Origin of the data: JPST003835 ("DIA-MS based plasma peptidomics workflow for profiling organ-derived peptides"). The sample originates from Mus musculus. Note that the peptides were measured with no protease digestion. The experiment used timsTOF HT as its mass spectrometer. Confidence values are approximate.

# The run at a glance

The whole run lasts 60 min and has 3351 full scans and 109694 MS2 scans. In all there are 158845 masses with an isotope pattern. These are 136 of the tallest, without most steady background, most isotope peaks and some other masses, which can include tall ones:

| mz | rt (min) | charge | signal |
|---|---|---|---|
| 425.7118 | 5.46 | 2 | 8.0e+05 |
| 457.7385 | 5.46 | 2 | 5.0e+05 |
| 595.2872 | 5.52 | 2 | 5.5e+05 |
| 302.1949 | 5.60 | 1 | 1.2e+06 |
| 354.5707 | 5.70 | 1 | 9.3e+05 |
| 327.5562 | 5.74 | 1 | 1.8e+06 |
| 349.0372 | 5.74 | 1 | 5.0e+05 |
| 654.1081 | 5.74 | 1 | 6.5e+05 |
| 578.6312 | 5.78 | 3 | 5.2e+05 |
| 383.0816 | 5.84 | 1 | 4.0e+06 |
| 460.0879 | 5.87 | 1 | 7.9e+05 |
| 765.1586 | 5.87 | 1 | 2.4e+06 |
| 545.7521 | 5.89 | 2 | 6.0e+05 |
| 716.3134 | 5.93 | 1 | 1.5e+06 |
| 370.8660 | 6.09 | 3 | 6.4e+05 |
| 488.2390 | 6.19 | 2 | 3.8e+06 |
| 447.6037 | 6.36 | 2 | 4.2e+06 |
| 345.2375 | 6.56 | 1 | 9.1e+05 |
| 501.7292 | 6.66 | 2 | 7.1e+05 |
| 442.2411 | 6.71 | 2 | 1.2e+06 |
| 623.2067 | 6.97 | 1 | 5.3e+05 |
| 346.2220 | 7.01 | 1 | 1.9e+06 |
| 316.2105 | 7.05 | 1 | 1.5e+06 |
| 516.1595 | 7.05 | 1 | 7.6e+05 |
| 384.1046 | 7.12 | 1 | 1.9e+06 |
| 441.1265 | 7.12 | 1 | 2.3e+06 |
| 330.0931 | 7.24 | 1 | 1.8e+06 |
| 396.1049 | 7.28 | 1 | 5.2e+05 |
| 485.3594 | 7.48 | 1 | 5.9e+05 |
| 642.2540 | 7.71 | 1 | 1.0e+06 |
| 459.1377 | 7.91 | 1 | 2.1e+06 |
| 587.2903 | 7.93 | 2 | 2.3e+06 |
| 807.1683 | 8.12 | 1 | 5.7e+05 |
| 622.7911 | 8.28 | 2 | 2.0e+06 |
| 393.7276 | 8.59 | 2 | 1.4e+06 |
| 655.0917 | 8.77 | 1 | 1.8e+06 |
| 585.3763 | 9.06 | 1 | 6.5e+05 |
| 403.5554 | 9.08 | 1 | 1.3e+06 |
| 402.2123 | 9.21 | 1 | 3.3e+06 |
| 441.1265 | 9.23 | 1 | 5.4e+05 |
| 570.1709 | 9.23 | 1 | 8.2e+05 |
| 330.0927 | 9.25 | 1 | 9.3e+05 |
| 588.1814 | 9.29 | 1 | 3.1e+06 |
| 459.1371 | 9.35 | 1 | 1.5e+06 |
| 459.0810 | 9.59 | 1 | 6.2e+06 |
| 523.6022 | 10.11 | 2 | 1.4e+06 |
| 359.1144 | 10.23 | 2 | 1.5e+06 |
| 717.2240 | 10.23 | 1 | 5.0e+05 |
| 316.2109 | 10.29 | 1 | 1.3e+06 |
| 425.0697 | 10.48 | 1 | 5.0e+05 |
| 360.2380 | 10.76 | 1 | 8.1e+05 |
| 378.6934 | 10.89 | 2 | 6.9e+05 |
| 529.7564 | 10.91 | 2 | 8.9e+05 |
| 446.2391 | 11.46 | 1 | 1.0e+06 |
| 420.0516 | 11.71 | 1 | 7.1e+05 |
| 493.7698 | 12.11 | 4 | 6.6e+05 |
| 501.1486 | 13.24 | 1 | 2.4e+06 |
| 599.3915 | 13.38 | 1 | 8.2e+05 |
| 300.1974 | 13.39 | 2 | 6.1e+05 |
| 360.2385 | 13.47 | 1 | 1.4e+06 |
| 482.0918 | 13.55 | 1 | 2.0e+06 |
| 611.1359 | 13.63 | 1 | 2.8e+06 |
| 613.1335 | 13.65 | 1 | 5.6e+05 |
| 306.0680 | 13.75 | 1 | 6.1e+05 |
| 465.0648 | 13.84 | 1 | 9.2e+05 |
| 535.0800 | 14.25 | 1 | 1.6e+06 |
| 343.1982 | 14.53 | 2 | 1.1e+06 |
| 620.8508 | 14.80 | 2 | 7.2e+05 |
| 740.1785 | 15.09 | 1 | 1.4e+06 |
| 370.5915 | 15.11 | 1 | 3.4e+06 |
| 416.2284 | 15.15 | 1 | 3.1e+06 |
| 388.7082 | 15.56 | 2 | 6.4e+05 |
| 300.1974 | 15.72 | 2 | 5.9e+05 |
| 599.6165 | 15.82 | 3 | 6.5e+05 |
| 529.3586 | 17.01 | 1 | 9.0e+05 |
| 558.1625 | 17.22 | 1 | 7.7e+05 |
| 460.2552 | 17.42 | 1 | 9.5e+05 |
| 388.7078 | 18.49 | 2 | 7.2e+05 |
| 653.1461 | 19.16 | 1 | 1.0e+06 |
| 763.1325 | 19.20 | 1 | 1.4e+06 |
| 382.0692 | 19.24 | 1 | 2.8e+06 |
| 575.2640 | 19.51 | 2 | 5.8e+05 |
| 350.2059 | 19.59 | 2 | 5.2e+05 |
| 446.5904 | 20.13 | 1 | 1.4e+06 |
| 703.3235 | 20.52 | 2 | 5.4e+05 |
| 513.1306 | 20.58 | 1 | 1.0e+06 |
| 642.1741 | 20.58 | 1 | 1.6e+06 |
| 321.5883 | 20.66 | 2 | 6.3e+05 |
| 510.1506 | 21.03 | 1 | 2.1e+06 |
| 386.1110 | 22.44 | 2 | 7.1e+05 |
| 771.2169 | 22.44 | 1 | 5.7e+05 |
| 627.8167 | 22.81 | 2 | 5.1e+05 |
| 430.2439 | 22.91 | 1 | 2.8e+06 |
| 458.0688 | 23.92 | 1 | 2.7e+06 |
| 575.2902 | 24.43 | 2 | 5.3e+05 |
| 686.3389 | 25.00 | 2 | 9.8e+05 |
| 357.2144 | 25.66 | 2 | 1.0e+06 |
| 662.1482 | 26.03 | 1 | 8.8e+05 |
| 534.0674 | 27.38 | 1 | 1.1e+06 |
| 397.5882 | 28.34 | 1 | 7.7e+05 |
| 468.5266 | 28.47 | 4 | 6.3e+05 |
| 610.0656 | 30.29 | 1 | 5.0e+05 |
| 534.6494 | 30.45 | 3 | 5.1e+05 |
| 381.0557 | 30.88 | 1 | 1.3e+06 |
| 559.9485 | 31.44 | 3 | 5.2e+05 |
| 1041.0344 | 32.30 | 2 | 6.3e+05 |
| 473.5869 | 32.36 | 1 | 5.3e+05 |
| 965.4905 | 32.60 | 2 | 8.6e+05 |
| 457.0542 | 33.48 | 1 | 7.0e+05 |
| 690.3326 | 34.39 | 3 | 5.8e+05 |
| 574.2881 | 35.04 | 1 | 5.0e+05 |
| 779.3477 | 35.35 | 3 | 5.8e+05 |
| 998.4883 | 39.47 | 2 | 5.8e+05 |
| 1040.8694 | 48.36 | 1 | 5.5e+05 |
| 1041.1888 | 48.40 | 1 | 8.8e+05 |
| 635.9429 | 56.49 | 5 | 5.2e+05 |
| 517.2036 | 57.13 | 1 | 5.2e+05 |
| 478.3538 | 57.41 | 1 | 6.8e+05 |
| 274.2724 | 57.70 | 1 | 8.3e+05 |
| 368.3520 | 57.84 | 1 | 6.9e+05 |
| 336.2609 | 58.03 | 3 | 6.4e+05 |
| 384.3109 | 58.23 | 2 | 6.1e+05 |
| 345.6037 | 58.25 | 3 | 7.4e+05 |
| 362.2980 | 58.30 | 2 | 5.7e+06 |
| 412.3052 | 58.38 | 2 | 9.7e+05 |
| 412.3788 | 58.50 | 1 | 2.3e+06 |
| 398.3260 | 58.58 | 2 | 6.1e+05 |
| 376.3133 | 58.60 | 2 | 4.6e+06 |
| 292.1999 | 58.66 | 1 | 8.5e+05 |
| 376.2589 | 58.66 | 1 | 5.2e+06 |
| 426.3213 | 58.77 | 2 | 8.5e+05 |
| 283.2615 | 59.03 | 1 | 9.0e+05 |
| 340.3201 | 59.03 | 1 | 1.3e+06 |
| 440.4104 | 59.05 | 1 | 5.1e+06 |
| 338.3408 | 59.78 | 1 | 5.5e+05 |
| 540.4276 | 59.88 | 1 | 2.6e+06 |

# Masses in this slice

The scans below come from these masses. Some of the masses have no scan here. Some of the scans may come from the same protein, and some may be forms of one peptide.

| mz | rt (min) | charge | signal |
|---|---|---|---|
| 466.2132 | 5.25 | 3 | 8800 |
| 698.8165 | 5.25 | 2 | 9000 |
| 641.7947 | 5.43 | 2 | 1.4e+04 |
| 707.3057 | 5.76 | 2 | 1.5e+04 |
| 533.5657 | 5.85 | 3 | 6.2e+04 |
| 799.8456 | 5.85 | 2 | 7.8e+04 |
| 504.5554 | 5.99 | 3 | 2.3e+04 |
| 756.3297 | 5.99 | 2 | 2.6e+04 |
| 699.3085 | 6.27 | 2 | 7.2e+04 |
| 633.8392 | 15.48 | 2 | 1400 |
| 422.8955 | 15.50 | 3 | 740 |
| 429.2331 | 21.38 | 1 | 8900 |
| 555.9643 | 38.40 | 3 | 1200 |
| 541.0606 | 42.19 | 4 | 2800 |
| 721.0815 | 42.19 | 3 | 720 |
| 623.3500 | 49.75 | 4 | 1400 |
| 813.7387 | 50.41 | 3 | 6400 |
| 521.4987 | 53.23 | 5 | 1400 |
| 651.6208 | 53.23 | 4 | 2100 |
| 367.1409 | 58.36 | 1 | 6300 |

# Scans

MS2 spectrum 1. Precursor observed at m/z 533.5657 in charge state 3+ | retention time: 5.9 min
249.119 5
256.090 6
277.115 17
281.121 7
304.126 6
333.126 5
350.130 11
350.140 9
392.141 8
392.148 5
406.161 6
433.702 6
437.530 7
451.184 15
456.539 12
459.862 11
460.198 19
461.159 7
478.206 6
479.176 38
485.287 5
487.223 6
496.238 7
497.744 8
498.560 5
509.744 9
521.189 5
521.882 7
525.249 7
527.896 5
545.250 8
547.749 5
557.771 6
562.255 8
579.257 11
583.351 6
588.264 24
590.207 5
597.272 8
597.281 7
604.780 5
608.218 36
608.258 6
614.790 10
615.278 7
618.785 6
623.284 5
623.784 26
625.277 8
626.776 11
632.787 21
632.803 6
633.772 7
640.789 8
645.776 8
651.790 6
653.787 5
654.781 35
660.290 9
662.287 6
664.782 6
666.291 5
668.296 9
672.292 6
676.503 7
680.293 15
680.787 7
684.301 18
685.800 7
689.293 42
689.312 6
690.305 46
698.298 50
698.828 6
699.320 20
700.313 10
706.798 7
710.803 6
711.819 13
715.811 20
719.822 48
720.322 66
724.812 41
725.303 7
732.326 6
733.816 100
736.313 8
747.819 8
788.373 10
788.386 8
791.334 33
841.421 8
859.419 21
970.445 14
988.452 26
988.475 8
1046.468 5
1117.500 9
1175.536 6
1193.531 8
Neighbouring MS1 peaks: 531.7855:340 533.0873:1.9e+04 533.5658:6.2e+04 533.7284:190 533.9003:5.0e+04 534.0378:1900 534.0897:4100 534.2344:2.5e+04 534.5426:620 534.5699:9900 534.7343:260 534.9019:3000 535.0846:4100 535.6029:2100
Top candidate: SDFEEKKEEEGSAN
Conf.: very strong, 99%
Peak identities: 733.816 b(13)^2, 698.298 b(12)^2, 690.305 y(12)-17^2, 689.293 b(12)-18^2, 724.812 b(13)-18^2, 479.176 b(4), 608.218 b(5), 654.781 b(11)^2, 451.184 a(4), 350.130 b(3), 645.776 b(11)-18^2, 736.313 b(6), 747.819 y(13)-17^2, 625.277 y(11)^2, 496.238 y(9)^2, 725.303 b(13)-17^2, 406.161 internal-FEE, 590.207 b(5)-18, 521.189 internal-DFEE

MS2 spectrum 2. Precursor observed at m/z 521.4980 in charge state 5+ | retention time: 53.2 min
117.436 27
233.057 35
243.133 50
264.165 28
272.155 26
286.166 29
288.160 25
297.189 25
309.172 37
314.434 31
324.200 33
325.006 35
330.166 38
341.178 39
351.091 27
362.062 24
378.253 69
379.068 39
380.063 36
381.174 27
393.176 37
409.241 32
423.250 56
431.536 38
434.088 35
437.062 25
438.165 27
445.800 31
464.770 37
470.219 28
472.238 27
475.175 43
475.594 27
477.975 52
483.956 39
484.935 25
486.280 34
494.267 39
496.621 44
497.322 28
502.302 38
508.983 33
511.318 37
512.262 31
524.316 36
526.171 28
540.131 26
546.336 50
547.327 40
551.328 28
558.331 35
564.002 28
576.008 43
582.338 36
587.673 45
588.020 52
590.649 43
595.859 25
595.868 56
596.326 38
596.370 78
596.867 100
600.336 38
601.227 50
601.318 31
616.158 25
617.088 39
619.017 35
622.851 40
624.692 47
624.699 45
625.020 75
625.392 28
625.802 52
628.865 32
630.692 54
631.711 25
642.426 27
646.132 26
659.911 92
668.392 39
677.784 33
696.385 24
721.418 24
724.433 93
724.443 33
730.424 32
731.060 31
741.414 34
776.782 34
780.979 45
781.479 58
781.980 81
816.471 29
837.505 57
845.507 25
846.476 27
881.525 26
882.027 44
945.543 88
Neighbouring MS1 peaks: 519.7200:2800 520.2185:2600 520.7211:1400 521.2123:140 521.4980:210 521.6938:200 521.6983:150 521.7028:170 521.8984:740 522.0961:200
Top candidate: LESLSAIEAELEKVAHQLQALRR-[Amidated]
Conf.: very strong, 99%
Peak identities: 596.867 y(10)^2 2nd isotope, 724.433 y(12)^2, 659.911 y(11)^2, 945.543 y(16)^2, 781.980 y(13)^2 2nd isotope, 596.370 y(10)^2 isotope, 378.253 y(6)^2, 781.479 y(13)^2 isotope, 595.868 y(10)^2, 630.692 y(16)^3, 243.133 b(2), 546.336 y(9)^2, 587.673 y(15)^3, 780.979 y(13)^2, 668.392 y(17)^3, 330.166 b(3), 502.302 y(8)-17^2, 512.262 b(5)-18, 601.318 b(6), 497.322 y(4)-17, 564.002 y(14)^3, 625.392 y(5)-17, 642.426 y(5), 845.507 y(14)^2, 696.385 b(7)-18

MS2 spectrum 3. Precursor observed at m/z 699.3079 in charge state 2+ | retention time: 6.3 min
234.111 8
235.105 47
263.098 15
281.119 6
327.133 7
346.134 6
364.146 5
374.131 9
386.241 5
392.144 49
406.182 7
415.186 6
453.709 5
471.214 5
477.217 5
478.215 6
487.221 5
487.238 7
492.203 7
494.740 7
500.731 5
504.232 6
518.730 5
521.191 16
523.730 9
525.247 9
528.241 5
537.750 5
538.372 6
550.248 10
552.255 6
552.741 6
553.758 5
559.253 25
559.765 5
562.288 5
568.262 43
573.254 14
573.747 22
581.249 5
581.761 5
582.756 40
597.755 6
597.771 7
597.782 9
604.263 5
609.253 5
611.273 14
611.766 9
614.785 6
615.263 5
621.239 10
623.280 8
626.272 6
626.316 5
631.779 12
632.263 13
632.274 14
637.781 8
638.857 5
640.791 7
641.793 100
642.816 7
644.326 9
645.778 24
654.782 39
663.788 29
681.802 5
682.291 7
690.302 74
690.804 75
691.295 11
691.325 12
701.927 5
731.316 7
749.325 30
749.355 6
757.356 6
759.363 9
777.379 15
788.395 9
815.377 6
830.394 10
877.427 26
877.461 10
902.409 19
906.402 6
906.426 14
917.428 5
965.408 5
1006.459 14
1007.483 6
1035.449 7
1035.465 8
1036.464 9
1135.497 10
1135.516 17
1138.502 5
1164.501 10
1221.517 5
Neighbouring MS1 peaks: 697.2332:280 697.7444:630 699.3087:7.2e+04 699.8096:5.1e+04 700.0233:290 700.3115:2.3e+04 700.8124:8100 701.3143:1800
Top candidate: DFEEKKEEEGSA
Conf.: very strong, 99%
Peak identities: 641.793 y(11)^2, 690.804 parent-17^2, 690.302 parent-18^2, 392.144 b(3), 235.105 a(2), 568.262 y(10)^2, 582.756 b(9)^2, 654.782 b(11)^2, 749.325 y(7), 877.427 y(8), 559.253 y(10)-18^2, 645.778 b(11)-18^2, 573.747 b(9)-18^2, 1135.516 y(10), 521.191 b(4), 263.098 b(2), 777.379 b(6), 611.273 b(10)^2, 906.426 b(7), 1006.459 y(9), 632.263 b(5)-17, 621.239 y(6), 1164.501 b(9), 1036.464 b(8) isotope, 374.131 b(3)-18, 759.363 b(6)-18, 234.111 y(3), 1035.465 b(8), 492.203 y(5), 494.740 y(9)-18^2, 731.316 y(7)-18, 364.146 a(3), 453.709 b(7)^2, 386.241 internal-EKK, 1221.517 b(10)

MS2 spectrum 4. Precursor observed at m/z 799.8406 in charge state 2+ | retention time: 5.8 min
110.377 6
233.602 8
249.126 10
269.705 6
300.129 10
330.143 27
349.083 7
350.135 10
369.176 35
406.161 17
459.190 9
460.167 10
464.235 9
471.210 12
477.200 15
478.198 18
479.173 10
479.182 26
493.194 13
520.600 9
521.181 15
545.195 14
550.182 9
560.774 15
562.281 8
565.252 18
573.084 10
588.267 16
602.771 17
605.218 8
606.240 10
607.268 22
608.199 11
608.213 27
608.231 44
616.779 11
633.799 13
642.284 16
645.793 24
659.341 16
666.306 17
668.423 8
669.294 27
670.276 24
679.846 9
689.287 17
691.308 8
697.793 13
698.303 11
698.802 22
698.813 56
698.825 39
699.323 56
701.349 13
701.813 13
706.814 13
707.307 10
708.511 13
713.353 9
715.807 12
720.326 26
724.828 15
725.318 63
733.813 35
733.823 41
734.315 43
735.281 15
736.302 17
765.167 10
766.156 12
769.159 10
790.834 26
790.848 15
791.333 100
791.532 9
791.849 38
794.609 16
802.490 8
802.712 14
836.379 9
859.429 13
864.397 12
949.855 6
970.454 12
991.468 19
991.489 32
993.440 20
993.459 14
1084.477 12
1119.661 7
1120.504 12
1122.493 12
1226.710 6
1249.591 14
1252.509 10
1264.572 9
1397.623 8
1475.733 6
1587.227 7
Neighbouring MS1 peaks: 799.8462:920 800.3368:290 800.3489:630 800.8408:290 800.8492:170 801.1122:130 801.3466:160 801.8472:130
Same neutral mass as scan 1, at another charge and at about the same time. The peaks in common include scan 1's b(3), b(4), b(5), b(6), b(12)^2 and b(13)^2.
Top candidate: SDFEEKKEEEGSAN
Conf.: strong, 90%
Peak identities: 791.333 parent-17^2, 725.318 b(13)-17^2, 698.813 y(12)^2, 734.315 b(13)^2 isotope, 733.813 b(13)^2, 330.143 y(4)-18, 608.213 b(5), 790.834 parent-18^2, 991.468 y(9), 736.302 b(6), 406.161 internal-FEE, 689.287 b(12)-18^2, 477.200 y(5), 735.281 y(7), 993.459 b(8), 864.397 b(7), 1120.504 y(10), 1122.493 b(9), 616.779 y(11)-17^2, 698.303 b(12)^2, 460.167 y(5)-17, 479.173 b(4), 350.135 b(3), 606.240 y(6), 459.190 y(5)-18

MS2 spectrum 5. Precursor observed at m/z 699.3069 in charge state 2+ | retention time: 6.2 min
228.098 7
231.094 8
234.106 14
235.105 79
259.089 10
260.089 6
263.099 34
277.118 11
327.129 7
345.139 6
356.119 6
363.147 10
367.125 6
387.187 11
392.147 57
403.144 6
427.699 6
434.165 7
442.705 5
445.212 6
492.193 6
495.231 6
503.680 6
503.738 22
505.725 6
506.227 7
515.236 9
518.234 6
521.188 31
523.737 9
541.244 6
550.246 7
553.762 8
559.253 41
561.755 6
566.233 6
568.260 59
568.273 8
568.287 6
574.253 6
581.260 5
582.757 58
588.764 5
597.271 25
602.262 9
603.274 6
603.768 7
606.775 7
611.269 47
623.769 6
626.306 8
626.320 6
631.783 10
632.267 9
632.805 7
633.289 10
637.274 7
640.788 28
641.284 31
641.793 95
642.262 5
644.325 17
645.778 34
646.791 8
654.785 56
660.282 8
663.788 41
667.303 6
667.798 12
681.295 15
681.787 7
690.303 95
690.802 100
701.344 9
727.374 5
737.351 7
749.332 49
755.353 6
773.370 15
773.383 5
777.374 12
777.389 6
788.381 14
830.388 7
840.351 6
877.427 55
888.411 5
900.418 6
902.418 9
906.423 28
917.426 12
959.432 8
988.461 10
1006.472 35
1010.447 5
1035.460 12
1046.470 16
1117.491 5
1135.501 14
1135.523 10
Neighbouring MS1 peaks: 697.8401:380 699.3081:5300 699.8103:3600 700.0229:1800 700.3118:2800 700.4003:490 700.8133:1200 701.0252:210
The same precursor as scan 3 and at about the same time. Shared peaks include scan 3's y(3), y(5), y(7), y(8), y(9), y(10), y(10)^2 and y(11)^2.
Top candidate: DFEEKKEEEGSA
Conf.: very strong, 99%
Peak identities: 690.802 parent-17^2, 641.793 y(11)^2, 690.303 parent-18^2, 235.105 a(2), 568.260 y(10)^2, 582.757 b(9)^2, 392.147 b(3), 654.785 b(11)^2, 877.427 y(8), 749.332 y(7), 611.269 b(10)^2, 559.253 y(10)-18^2, 1006.472 y(9), 263.099 b(2), 645.778 b(11)-18^2, 521.188 b(4), 906.423 b(7), 503.738 y(9)^2, 1135.501 y(10), 234.106 y(3), 777.374 b(6), 1035.460 b(8), 277.118 internal-FE, 387.187 internal-EEK, 363.147 y(4), 988.461 y(9)-18, 633.289 y(11)-17^2, 632.267 b(5)-17, 602.262 b(10)-18^2, 495.231 y(9)-17^2, 518.234 b(8)^2, 345.139 y(4)-18, 492.193 y(5), 574.253 b(9)-17^2, 403.144 internal-EEGS, 1117.491 y(10)-18, 888.411 b(7)-18

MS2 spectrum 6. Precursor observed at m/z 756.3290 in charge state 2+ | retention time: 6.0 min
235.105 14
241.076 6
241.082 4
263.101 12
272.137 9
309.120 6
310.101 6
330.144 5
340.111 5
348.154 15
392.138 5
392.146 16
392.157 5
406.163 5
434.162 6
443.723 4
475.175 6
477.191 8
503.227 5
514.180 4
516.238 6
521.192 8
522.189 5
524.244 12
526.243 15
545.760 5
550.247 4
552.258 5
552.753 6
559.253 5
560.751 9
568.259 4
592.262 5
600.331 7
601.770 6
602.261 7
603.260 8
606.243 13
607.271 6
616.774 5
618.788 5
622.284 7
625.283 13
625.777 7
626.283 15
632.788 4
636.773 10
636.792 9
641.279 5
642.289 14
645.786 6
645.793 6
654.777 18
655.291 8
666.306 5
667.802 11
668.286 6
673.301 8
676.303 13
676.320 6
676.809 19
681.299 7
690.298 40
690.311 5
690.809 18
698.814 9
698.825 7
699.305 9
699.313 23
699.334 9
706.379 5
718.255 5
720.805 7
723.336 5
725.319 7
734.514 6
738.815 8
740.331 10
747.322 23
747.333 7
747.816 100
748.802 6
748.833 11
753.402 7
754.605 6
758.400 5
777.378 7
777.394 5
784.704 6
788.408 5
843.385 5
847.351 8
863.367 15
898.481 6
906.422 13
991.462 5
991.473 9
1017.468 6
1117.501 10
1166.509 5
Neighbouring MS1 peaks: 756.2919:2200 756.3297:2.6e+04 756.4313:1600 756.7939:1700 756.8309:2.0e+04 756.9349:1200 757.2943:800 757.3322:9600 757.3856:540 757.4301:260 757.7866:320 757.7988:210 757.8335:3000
Compared with scan 4, this peptide measures about 87.02 Da lighter. Recurring here: that scan's y(5), y(6), y(9) and y(12)^2. Moved by the same mass, divided by the ion's charge: that scan's b(4) to 392.146 (b(3) here), b(5) to 521.192 (b(4) here), b(7) to 777.378 (b(6) here), b(8) to 906.422 (b(7) here), b(12)^2 to 654.777 (b(11)^2 here).
Top candidate: DFEEKKEEEGSAN
Conf.: very strong, 99%
Peak identities: 747.816 parent-17^2, 690.298 b(12)^2, 747.322 parent-18^2, 654.777 b(11)^2, 392.146 b(3), 863.367 y(8), 348.154 y(4), 235.105 a(2), 606.243 y(6), 906.422 b(7), 625.283 y(11)^2, 263.101 b(2), 991.473 y(9), 698.814 y(12)^2, 560.751 y(10)^2, 521.192 b(4), 477.191 y(5), 777.378 b(6), 602.261 b(10)-18^2, 681.299 b(12)-18^2, 1017.468 b(8)-18, 645.786 b(11)-18^2, 616.774 y(11)-17^2, 330.144 y(4)-18, 718.255 y(7)-17, 406.163 internal-FEE

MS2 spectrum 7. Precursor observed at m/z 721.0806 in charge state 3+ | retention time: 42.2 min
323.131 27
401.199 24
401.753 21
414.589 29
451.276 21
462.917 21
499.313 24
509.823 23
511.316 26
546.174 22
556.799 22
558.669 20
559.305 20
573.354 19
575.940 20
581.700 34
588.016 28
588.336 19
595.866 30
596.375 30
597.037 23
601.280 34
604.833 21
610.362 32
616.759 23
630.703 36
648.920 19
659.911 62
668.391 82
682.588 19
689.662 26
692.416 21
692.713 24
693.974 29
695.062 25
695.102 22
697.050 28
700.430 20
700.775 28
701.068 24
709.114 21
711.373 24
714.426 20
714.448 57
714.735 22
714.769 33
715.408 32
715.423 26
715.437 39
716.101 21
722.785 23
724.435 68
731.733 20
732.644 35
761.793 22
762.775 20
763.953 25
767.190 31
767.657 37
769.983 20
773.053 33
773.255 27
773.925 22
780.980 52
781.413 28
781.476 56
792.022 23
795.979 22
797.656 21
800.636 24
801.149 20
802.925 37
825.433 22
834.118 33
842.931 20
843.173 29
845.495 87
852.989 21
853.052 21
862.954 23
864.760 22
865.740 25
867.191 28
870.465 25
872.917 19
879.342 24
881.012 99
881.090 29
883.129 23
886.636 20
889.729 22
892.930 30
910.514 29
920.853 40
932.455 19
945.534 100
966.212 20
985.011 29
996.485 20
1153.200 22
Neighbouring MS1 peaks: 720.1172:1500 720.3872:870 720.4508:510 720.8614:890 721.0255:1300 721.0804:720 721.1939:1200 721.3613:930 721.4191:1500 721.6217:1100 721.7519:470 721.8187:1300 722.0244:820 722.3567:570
Compared with scan 2, the neutral mass is about 442.23 Da lighter. The peaks in common include that scan's y(10)^2, y(11)^2, y(12)^2, y(13)^2, y(14)^2, y(16)^2 and y(17)^3.
Top candidate: SAIEAELEKVAHQLQALRR-[Amidated]
Conf.: strong, 90%
Peak identities: 945.534 y(16)^2, 881.012 y(15)^2, 845.495 y(14)^2, 668.391 y(17)^3, 724.435 y(12)^2, 659.911 y(11)^2, 781.476 y(13)^2 isotope, 780.980 y(13)^2, 601.280 b(6), 715.408 parent-17^3, 595.866 y(10)^2, 715.423 y(12)-18^2, 401.199 b(4)

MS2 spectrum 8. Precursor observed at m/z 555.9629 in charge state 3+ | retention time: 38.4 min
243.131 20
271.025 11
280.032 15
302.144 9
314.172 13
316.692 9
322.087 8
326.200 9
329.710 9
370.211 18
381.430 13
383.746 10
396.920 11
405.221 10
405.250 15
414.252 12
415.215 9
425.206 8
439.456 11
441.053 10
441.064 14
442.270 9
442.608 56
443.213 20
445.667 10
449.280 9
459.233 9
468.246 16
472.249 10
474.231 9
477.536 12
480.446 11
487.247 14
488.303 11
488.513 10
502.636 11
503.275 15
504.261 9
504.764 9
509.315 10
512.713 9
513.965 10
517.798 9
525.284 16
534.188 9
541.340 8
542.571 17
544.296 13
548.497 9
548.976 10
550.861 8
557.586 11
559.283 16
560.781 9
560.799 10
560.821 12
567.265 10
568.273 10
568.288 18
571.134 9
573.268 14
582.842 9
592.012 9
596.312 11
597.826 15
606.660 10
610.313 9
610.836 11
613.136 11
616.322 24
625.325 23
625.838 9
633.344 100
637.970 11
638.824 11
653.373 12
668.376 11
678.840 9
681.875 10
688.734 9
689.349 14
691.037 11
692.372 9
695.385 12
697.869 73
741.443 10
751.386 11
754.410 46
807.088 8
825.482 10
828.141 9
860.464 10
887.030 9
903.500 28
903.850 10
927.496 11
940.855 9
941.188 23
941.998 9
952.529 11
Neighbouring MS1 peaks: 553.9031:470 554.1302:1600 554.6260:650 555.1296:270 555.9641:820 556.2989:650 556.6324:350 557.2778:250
Relative to scan 7, the neutral mass is about 495.35 Da lighter. Moved by the same mass, divided by the ion's charge: scan 7's y(14)^2 to 597.826 (y(10)^2 here), y(15)^2 to 633.344 (y(11)^2 here), y(16)^2 to 697.869 (y(12)^2 here), y(17)^3 to 503.275 (y(13)^3 here).
Top candidate: SAIEAELEKVAHQLQ
Conf.: strong, 95%
Peak identities: 633.344 y(11)^2, 697.869 y(12)^2, 754.410 y(13)^2, 443.213 internal-IEAE, 243.131 y(2)-17, 370.211 y(3)-18, 468.246 y(8)-17^2, 525.284 y(4), 503.275 y(13)^3, 597.826 y(10)^2, 689.349 y(12)-17^2, 314.172 internal-AIE, 695.385 y(6), 596.312 y(5), 952.529 y(8), 472.249 b(5)

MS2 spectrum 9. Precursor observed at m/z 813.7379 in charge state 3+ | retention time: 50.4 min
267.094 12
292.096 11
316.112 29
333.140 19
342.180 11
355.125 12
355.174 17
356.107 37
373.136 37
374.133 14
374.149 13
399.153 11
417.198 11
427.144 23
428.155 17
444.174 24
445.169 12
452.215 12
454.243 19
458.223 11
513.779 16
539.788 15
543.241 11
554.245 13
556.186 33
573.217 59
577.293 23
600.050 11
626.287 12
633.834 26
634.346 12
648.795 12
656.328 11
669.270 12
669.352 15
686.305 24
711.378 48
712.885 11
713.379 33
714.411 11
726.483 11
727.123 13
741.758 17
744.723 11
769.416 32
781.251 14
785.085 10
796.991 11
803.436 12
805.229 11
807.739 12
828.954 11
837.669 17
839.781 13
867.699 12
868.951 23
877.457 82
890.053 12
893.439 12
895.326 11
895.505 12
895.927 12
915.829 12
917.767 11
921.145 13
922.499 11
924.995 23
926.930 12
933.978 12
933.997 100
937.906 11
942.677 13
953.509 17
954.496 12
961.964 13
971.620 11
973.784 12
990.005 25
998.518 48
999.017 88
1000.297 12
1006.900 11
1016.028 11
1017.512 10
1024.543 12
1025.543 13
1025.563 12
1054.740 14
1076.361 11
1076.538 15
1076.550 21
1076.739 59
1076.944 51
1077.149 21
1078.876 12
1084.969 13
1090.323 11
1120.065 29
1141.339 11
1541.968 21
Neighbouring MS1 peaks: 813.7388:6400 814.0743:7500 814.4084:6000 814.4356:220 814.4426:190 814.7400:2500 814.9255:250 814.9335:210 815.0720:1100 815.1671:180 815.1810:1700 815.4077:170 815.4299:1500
Top candidate: AEDQELESLSAIEAELEKVAHQ
Conf.: very strong, 99%
Peak identities: 933.997 y(17)^2, 999.017 y(18)^2 isotope, 877.457 y(16)^2, 573.217 b(5), 711.378 y(6), 998.518 y(18)^2, 373.136 internal-EDQ, 556.186 b(5)-17, 769.416 y(14)^2, 316.112 b(3), 1120.065 y(20)^2, 633.834 y(11)^2, 990.005 y(18)-17^2, 444.174 b(4), 686.305 b(6), 924.995 y(17)-18^2, 427.144 b(4)-17, 577.293 y(10)^2, 868.951 y(16)-17^2, 454.243 y(4), 355.174 y(3), 953.509 y(8), 669.352 y(12)^2, 1025.543 y(9) isotope, 1024.543 y(9), 669.270 b(6)-17, 355.125 internal-EDQ-18, 807.739 parent-18^3, 712.885 y(13)^2, 417.198 internal-ESLS

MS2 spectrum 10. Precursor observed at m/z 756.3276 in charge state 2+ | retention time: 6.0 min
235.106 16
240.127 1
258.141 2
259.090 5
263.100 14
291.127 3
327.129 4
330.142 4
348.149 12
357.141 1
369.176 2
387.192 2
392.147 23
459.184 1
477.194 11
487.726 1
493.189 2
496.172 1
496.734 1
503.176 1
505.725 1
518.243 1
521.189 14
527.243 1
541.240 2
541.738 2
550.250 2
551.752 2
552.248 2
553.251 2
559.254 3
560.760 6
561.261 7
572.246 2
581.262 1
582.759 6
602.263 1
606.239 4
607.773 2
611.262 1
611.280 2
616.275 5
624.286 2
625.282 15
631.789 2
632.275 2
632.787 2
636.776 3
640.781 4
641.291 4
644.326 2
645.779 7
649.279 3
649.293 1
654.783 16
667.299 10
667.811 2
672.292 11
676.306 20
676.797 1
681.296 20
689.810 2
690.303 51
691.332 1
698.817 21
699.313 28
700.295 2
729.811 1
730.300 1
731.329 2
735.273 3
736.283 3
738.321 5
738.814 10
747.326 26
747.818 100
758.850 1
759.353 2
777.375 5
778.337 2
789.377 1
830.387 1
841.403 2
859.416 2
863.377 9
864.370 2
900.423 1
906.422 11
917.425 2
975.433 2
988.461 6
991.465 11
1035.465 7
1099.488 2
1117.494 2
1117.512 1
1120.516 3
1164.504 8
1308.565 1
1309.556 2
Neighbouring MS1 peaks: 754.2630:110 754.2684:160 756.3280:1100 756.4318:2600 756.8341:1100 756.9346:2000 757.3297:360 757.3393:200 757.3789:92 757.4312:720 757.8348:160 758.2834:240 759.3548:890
The same precursor as scan 6 and at about the same time. Recurring here: scan 6's y(4), y(5), y(6), y(8), y(9), y(10)^2, y(11)^2 and y(12)^2.
Top candidate: DFEEKKEEEGSAN
Conf.: very strong, 99%
Peak identities: 747.818 parent-17^2, 690.303 b(12)^2, 699.313 y(12)^2 isotope, 747.326 parent-18^2, 392.147 b(3), 698.817 y(12)^2, 681.296 b(12)-18^2, 654.783 b(11)^2, 235.106 a(2), 625.282 y(11)^2, 521.189 b(4), 263.100 b(2), 348.149 y(4), 991.465 y(9), 477.194 y(5), 906.422 b(7), 863.377 y(8), 1164.504 b(9), 561.261 y(10)^2 isotope, 645.779 b(11)-18^2, 1035.465 b(8), 582.759 b(9)^2, 560.760 y(10)^2, 616.275 y(11)-18^2, 777.375 b(6), 330.142 y(4)-18, 606.239 y(6), 649.279 b(5), 291.127 y(3), 735.273 y(7), 1120.516 y(10), 552.248 y(10)-17^2, 551.752 y(10)-18^2, 689.810 y(12)-18^2, 602.263 b(10)-18^2, 487.726 y(9)-17^2, 503.176 b(4)-18, 611.262 b(10)^2, 518.243 b(8)^2, 459.184 y(5)-18, 1308.565 b(11)

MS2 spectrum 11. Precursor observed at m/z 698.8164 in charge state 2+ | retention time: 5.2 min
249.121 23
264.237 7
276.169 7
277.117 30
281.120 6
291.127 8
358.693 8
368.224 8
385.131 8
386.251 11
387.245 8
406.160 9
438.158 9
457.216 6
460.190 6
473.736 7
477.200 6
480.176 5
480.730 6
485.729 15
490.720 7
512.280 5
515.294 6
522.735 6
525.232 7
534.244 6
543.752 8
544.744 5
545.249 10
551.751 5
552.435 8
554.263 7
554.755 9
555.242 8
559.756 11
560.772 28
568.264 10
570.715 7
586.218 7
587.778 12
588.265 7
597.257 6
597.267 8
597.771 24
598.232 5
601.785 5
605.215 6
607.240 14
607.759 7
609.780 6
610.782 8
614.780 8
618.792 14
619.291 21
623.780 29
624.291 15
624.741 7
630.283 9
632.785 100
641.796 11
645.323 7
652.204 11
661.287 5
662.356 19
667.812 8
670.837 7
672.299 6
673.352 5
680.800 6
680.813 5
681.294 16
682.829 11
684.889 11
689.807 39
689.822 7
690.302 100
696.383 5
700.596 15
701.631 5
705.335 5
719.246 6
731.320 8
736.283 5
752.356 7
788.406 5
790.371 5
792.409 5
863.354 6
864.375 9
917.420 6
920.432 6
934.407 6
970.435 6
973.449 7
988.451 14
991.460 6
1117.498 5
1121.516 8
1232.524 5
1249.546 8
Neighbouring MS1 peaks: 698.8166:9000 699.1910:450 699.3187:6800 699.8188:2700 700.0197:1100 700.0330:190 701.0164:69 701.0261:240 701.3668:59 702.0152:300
Relative to scan 10, the neutral mass is about 115.02 Da lighter. Shared peaks include that scan's y(3) and y(9). Moved by the same mass, divided by the ion's charge: that scan's b(3) to 277.117 (b(2) here), b(4) to 406.160 (b(3) here), b(6) to 662.356 (b(5) here), b(8) to 920.432 (b(7) here), b(11)^2 to 597.267 (b(10)^2 here).
Top candidate: FEEKKEEEGSAN
Conf.: very strong, 99%
Peak identities: 690.302 parent-17^2, 632.785 b(11)^2, 689.807 parent-18^2, 277.117 b(2), 623.780 b(11)-18^2, 249.121 a(2), 662.356 b(5), 406.160 b(3), 291.127 y(3), 597.267 b(10)^2, 1249.546 y(11), 973.449 y(9)-18, 588.265 b(10)-18^2, 645.323 b(5)-17, 991.460 y(9), 920.432 b(7), 551.751 y(10)-18^2, 1232.524 y(11)-17, 544.744 b(9)-18^2

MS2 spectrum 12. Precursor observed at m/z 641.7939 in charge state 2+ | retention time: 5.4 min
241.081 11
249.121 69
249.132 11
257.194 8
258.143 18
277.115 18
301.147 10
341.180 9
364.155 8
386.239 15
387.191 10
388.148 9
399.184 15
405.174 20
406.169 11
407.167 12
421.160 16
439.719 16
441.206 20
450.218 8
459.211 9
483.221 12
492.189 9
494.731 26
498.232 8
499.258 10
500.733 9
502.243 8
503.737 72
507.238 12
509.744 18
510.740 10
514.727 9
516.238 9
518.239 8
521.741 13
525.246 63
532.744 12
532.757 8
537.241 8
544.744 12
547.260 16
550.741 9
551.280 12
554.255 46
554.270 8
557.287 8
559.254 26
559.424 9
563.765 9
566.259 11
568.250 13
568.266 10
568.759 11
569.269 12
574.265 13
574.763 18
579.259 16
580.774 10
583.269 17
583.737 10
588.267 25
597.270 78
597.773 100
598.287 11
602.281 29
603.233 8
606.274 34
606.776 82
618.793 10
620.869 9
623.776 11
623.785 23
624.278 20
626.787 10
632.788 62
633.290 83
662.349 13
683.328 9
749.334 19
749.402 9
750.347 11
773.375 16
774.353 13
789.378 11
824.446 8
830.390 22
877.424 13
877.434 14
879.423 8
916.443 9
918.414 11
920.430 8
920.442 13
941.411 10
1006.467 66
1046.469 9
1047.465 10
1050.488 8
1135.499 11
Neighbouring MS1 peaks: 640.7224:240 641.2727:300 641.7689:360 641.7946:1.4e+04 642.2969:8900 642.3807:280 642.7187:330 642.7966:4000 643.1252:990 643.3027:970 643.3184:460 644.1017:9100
Against scan 11, this peptide measures about 114.05 Da lighter. The peaks in common include scan 11's b(2), b(3), b(5), b(7) and b(10)^2. Moved by the same mass: that scan's y(9) to 877.424 (y(8) here), y(11) to 1135.499 (y(10) here).
Top candidate: FEEKKEEEGSA
Conf.: very strong, 99%
Peak identities: 597.773 b(10)^2 isotope, 633.290 parent-17^2, 597.270 b(10)^2, 503.737 y(9)^2, 249.121 a(2), 1006.467 y(9), 525.246 b(8)^2, 632.788 parent-18^2, 559.254 y(10)-18^2, 494.731 y(9)-18^2, 588.267 b(10)-18^2, 749.334 y(7), 258.143 internal-EK, 277.115 b(2), 773.375 b(6)-18, 386.239 internal-EKK, 774.353 b(6)-17, 662.349 b(5), 877.424 y(8), 544.744 b(9)-18^2, 406.169 b(3), 1135.499 y(10), 568.266 y(10)^2, 387.191 b(6)-18^2, 492.189 y(5), 516.238 b(4)-18, 388.148 b(3)-18, 603.233 y(6)-18, 920.430 b(7)

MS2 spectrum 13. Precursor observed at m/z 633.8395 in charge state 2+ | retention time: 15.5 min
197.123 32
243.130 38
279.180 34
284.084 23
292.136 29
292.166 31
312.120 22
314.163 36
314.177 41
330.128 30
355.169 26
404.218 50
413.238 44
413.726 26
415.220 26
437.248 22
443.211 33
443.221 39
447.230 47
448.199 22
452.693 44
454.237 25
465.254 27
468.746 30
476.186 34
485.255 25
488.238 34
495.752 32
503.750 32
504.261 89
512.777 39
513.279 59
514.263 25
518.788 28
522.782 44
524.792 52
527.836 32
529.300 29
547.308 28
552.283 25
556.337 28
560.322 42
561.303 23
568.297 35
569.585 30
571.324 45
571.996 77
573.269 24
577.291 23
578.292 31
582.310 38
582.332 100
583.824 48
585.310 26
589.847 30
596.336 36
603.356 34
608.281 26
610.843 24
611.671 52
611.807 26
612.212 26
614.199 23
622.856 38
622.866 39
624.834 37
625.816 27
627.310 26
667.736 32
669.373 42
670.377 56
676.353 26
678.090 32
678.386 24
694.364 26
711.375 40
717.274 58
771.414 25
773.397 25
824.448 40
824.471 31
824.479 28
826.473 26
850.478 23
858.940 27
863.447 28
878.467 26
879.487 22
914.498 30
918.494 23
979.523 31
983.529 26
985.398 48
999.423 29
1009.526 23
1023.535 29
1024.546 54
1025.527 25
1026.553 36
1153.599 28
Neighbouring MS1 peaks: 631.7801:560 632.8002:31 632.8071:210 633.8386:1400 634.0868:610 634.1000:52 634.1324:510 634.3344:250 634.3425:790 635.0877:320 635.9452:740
Against scan 9, this peptide measures about 1172.53 Da lighter. Recurring here: that scan's y(3), y(4), y(6), y(9) and y(10)^2.
Top candidate: IEAELEKVAHQ
Conf.: very strong, 99%
Peak identities: 582.332 y(5), 504.261 y(9)-17^2, 1024.546 y(9), 404.218 y(7)-17^2, 314.177 b(3), 711.375 y(6), 512.777 y(9)^2, 243.130 b(2), 624.834 parent-18^2, 568.297 y(10)-18^2, 443.211 b(4), 824.471 y(7), 330.128 internal-EAE, 468.746 y(8)-17^2, 1153.599 y(10), 694.364 y(6)-17, 355.169 y(3), 983.529 b(9), 454.237 y(4), 552.283 b(10)-17^2, 577.291 y(10)^2

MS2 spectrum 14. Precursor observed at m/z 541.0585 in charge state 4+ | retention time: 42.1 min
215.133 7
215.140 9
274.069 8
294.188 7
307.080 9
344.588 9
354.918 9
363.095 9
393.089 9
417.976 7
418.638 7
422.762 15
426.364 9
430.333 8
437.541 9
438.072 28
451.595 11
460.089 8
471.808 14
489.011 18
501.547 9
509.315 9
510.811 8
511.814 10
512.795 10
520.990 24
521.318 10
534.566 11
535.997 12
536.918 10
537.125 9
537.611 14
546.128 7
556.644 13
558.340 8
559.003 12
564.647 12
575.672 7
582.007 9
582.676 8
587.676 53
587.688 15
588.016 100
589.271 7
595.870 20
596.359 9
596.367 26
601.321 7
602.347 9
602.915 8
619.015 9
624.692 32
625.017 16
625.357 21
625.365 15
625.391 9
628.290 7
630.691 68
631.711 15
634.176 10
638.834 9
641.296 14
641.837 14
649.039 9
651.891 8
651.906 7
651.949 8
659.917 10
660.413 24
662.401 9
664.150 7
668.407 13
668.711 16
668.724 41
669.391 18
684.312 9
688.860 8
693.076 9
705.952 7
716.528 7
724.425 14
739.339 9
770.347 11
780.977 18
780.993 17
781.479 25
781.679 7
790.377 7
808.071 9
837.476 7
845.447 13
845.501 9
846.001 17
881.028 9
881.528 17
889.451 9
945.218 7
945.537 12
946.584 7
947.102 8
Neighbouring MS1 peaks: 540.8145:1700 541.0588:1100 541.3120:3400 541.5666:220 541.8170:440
The same neutral mass as scan 7, at another charge and at about the same time. Recurring here: that scan's y(10)^2, y(11)^2, y(12)^2, y(13)^2, y(14)^2, y(15)^2 and y(16)^2.
Top candidate: SAIEAELEKVAHQLQALRR-[Amidated]
Conf.: strong, 90%
Peak identities: 588.016 y(15)^3 isotope, 630.691 y(16)^3, 587.676 y(15)^3, 596.367 y(10)^2 isotope, 781.479 y(13)^2 isotope, 520.990 y(13)^3, 595.870 y(10)^2, 780.977 y(13)^2, 846.001 y(14)^2 isotope, 881.528 y(15)^2 isotope, 724.425 y(12)^2, 945.537 y(16)^2, 659.917 y(11)^2, 625.391 y(5)-17, 501.547 y(17)^4, 845.501 y(14)^2, 881.028 y(15)^2, 510.811 y(8)^2

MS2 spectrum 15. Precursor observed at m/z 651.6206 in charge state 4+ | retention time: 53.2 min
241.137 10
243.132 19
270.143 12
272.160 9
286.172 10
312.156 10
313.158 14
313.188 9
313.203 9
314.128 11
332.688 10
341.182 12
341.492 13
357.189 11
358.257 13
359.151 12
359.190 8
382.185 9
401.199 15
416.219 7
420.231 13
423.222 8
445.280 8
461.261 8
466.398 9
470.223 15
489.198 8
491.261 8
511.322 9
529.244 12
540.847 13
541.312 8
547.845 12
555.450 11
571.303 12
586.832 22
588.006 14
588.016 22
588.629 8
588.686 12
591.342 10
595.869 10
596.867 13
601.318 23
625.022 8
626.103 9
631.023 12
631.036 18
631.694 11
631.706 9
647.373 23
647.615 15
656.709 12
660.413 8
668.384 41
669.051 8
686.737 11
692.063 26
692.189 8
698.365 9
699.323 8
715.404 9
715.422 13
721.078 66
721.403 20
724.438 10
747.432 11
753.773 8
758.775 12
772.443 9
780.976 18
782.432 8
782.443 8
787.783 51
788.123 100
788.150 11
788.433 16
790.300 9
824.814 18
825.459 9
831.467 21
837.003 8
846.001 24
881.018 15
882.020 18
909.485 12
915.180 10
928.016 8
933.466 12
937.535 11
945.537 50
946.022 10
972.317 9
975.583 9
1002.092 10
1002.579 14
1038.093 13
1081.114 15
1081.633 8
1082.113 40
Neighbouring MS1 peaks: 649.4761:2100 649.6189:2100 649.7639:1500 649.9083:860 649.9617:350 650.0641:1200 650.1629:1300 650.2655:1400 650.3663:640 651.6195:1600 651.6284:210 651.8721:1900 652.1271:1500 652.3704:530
Same neutral mass as scan 2, at another charge and at about the same time. The peaks in common include that scan's b(2), b(6), y(10)^2, y(12)^2, y(13)^2, y(16)^2 and y(17)^3.
Top candidate: LESLSAIEAELEKVAHQLQALRR-[Amidated]
Conf.: strong, 90%
Peak identities: 788.123 y(21)^3 isotope, 721.078 y(19)^3, 787.783 y(21)^3, 945.537 y(16)^2, 668.384 y(17)^3, 692.063 y(18)^3, 601.318 b(6), 647.373 parent-17^4, 243.132 b(2), 780.976 y(13)^2, 1081.114 y(19)^2, 881.018 y(15)^2, 715.422 y(12)-18^2, 758.775 y(20)^3, 595.869 y(10)^2, 724.438 y(12)^2, 312.156 b(3)-18, 1002.092 y(17)^2, 272.160 internal-LSA, 313.203 y(5)-17^2, 313.188 internal-LQA, 698.365 b(13)-18^2, 359.190 internal-SLSA

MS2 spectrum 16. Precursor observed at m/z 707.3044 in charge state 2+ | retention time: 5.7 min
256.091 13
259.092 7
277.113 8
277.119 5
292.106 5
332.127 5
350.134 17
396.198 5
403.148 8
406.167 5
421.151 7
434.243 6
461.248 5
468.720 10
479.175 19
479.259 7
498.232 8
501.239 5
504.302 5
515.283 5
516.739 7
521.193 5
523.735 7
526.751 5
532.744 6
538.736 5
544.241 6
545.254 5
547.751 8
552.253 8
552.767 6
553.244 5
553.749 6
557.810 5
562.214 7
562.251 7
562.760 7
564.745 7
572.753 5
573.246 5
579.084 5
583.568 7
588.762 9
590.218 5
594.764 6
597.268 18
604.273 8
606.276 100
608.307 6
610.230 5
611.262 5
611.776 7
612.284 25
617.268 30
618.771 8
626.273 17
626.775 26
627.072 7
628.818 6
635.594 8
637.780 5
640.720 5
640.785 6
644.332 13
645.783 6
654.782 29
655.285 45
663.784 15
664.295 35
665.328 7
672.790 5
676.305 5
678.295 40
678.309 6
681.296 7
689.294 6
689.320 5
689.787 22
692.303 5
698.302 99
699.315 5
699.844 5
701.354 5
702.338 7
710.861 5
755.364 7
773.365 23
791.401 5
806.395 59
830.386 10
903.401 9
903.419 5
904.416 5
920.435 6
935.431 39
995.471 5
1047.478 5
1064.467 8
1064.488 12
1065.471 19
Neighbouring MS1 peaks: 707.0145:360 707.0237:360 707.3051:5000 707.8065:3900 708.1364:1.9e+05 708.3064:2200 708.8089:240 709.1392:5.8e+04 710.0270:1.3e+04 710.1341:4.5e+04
Against scan 4, this peptide measures about 185.07 Da lighter. The peaks in common include that scan's b(3) and b(4). Moved by the same mass, divided by the ion's charge: scan 4's y(9) to 806.395 (y(7) here), y(10) to 935.431 (y(8) here), y(12)^2 to 606.276 (y(10)^2 here).
Top candidate: SDFEEKKEEEGS
Conf.: very strong, 99%
Peak identities: 606.276 y(10)^2, 698.302 parent-18^2, 806.395 y(7), 655.285 y(11)-17^2, 678.295 y(6), 935.431 y(8), 617.268 b(10)-18^2, 654.782 b(11)^2, 626.775 b(10)^2 isotope, 479.175 b(4), 597.268 y(10)-18^2, 626.273 b(10)^2, 350.134 b(3), 663.784 y(11)^2, 403.148 y(4)-18, 1064.467 y(9), 259.092 internal-EE, 523.735 y(9)-18^2, 421.151 y(4), 645.783 b(11)-18^2, 553.749 b(9)-17^2 isotope, 532.744 y(9)^2, 553.244 b(9)-17^2, 332.127 b(3)-18, 515.283 internal-EEKK, 277.119 internal-FE, 590.218 b(5)-18

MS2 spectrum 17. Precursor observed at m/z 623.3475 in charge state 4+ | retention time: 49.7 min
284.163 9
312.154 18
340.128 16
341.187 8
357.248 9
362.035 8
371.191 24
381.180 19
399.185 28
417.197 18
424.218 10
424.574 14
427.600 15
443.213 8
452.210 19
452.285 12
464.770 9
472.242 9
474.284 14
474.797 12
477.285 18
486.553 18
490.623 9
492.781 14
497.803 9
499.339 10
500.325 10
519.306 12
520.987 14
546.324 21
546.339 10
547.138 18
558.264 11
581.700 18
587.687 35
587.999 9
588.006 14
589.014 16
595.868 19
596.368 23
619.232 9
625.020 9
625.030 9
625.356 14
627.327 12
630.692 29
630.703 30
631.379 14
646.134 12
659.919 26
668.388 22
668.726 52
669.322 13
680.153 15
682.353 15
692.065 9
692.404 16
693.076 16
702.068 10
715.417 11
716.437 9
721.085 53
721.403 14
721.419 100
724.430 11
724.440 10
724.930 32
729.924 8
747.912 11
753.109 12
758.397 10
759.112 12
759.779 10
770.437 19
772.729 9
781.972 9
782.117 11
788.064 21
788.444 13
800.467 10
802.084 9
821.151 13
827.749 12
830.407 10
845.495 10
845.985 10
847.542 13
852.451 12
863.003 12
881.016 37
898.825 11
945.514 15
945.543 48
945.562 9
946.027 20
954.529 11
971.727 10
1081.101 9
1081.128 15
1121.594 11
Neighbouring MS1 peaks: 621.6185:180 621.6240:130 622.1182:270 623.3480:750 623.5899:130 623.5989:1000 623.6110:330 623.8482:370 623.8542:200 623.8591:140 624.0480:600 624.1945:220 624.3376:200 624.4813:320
Relative to scan 15, the neutral mass is about 113.09 Da lighter. Shared peaks include scan 15's y(10)^2, y(12)^2, y(15)^2, y(16)^2, y(17)^3, y(18)^3, y(19)^2 and y(19)^3.
Top candidate: ESLSAIEAELEKVAHQLQALRR-[Amidated]
Conf.: very strong, 99%
Peak identities: 721.419 y(19)^3 isotope, 721.085 y(19)^3, 668.726 y(17)^3 isotope, 945.543 y(16)^2, 881.016 y(15)^2, 587.687 y(15)^3, 630.692 y(16)^3, 399.185 b(4)-18, 659.919 y(11)^2, 596.368 y(10)^2 isotope, 668.388 y(17)^3, 546.324 y(9)^2, 595.868 y(10)^2, 312.154 b(3)-18, 417.197 b(4), 692.404 y(18)^3 isotope, 520.987 y(13)^3, 715.417 y(12)-18^2, 724.430 y(12)^2, 845.495 y(14)^2, 692.065 y(18)^3, 1081.101 y(19)^2, 443.213 internal-IEAE

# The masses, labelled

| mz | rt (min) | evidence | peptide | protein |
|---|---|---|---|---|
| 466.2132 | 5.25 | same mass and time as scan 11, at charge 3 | FEEKKEEEGSAN | Chga |
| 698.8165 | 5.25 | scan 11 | FEEKKEEEGSAN | Chga |
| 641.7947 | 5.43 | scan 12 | FEEKKEEEGSA | Chga |
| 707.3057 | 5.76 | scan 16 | SDFEEKKEEEGS | Chga |
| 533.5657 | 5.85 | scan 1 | SDFEEKKEEEGSAN | Chga |
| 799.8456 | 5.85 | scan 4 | SDFEEKKEEEGSAN | Chga |
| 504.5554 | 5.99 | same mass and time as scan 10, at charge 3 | DFEEKKEEEGSAN | Chga |
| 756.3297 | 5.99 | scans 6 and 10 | DFEEKKEEEGSAN | Chga |
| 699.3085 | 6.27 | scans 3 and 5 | DFEEKKEEEGSA | Chga |
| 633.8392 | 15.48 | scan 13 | IEAELEKVAHQ | Chga |
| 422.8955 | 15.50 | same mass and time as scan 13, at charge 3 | IEAELEKVAHQ | Chga |
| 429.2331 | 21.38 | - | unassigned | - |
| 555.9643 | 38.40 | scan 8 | SAIEAELEKVAHQLQ | Chga |
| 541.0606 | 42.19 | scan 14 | SAIEAELEKVAHQLQALRR-[Amidated] | Chga |
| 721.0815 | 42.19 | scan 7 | SAIEAELEKVAHQLQALRR-[Amidated] | Chga |
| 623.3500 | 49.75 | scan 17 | ESLSAIEAELEKVAHQLQALRR-[Amidated] | Chga |
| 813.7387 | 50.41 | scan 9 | AEDQELESLSAIEAELEKVAHQ | Chga |
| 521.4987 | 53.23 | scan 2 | LESLSAIEAELEKVAHQLQALRR-[Amidated] | Chga |
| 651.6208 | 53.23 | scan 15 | LESLSAIEAELEKVAHQLQALRR-[Amidated] | Chga |
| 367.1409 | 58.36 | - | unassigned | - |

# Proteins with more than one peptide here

- Scans 1, 2, 3, 4, 5, 6, 7, 8, 9, 10, 11, 12, 13, 14, 15, 16 and 17: 12 peptides of Chromogranin-A (Chga, P26339). These scans cover residues 419-432 and 435-462 of its 463 residues.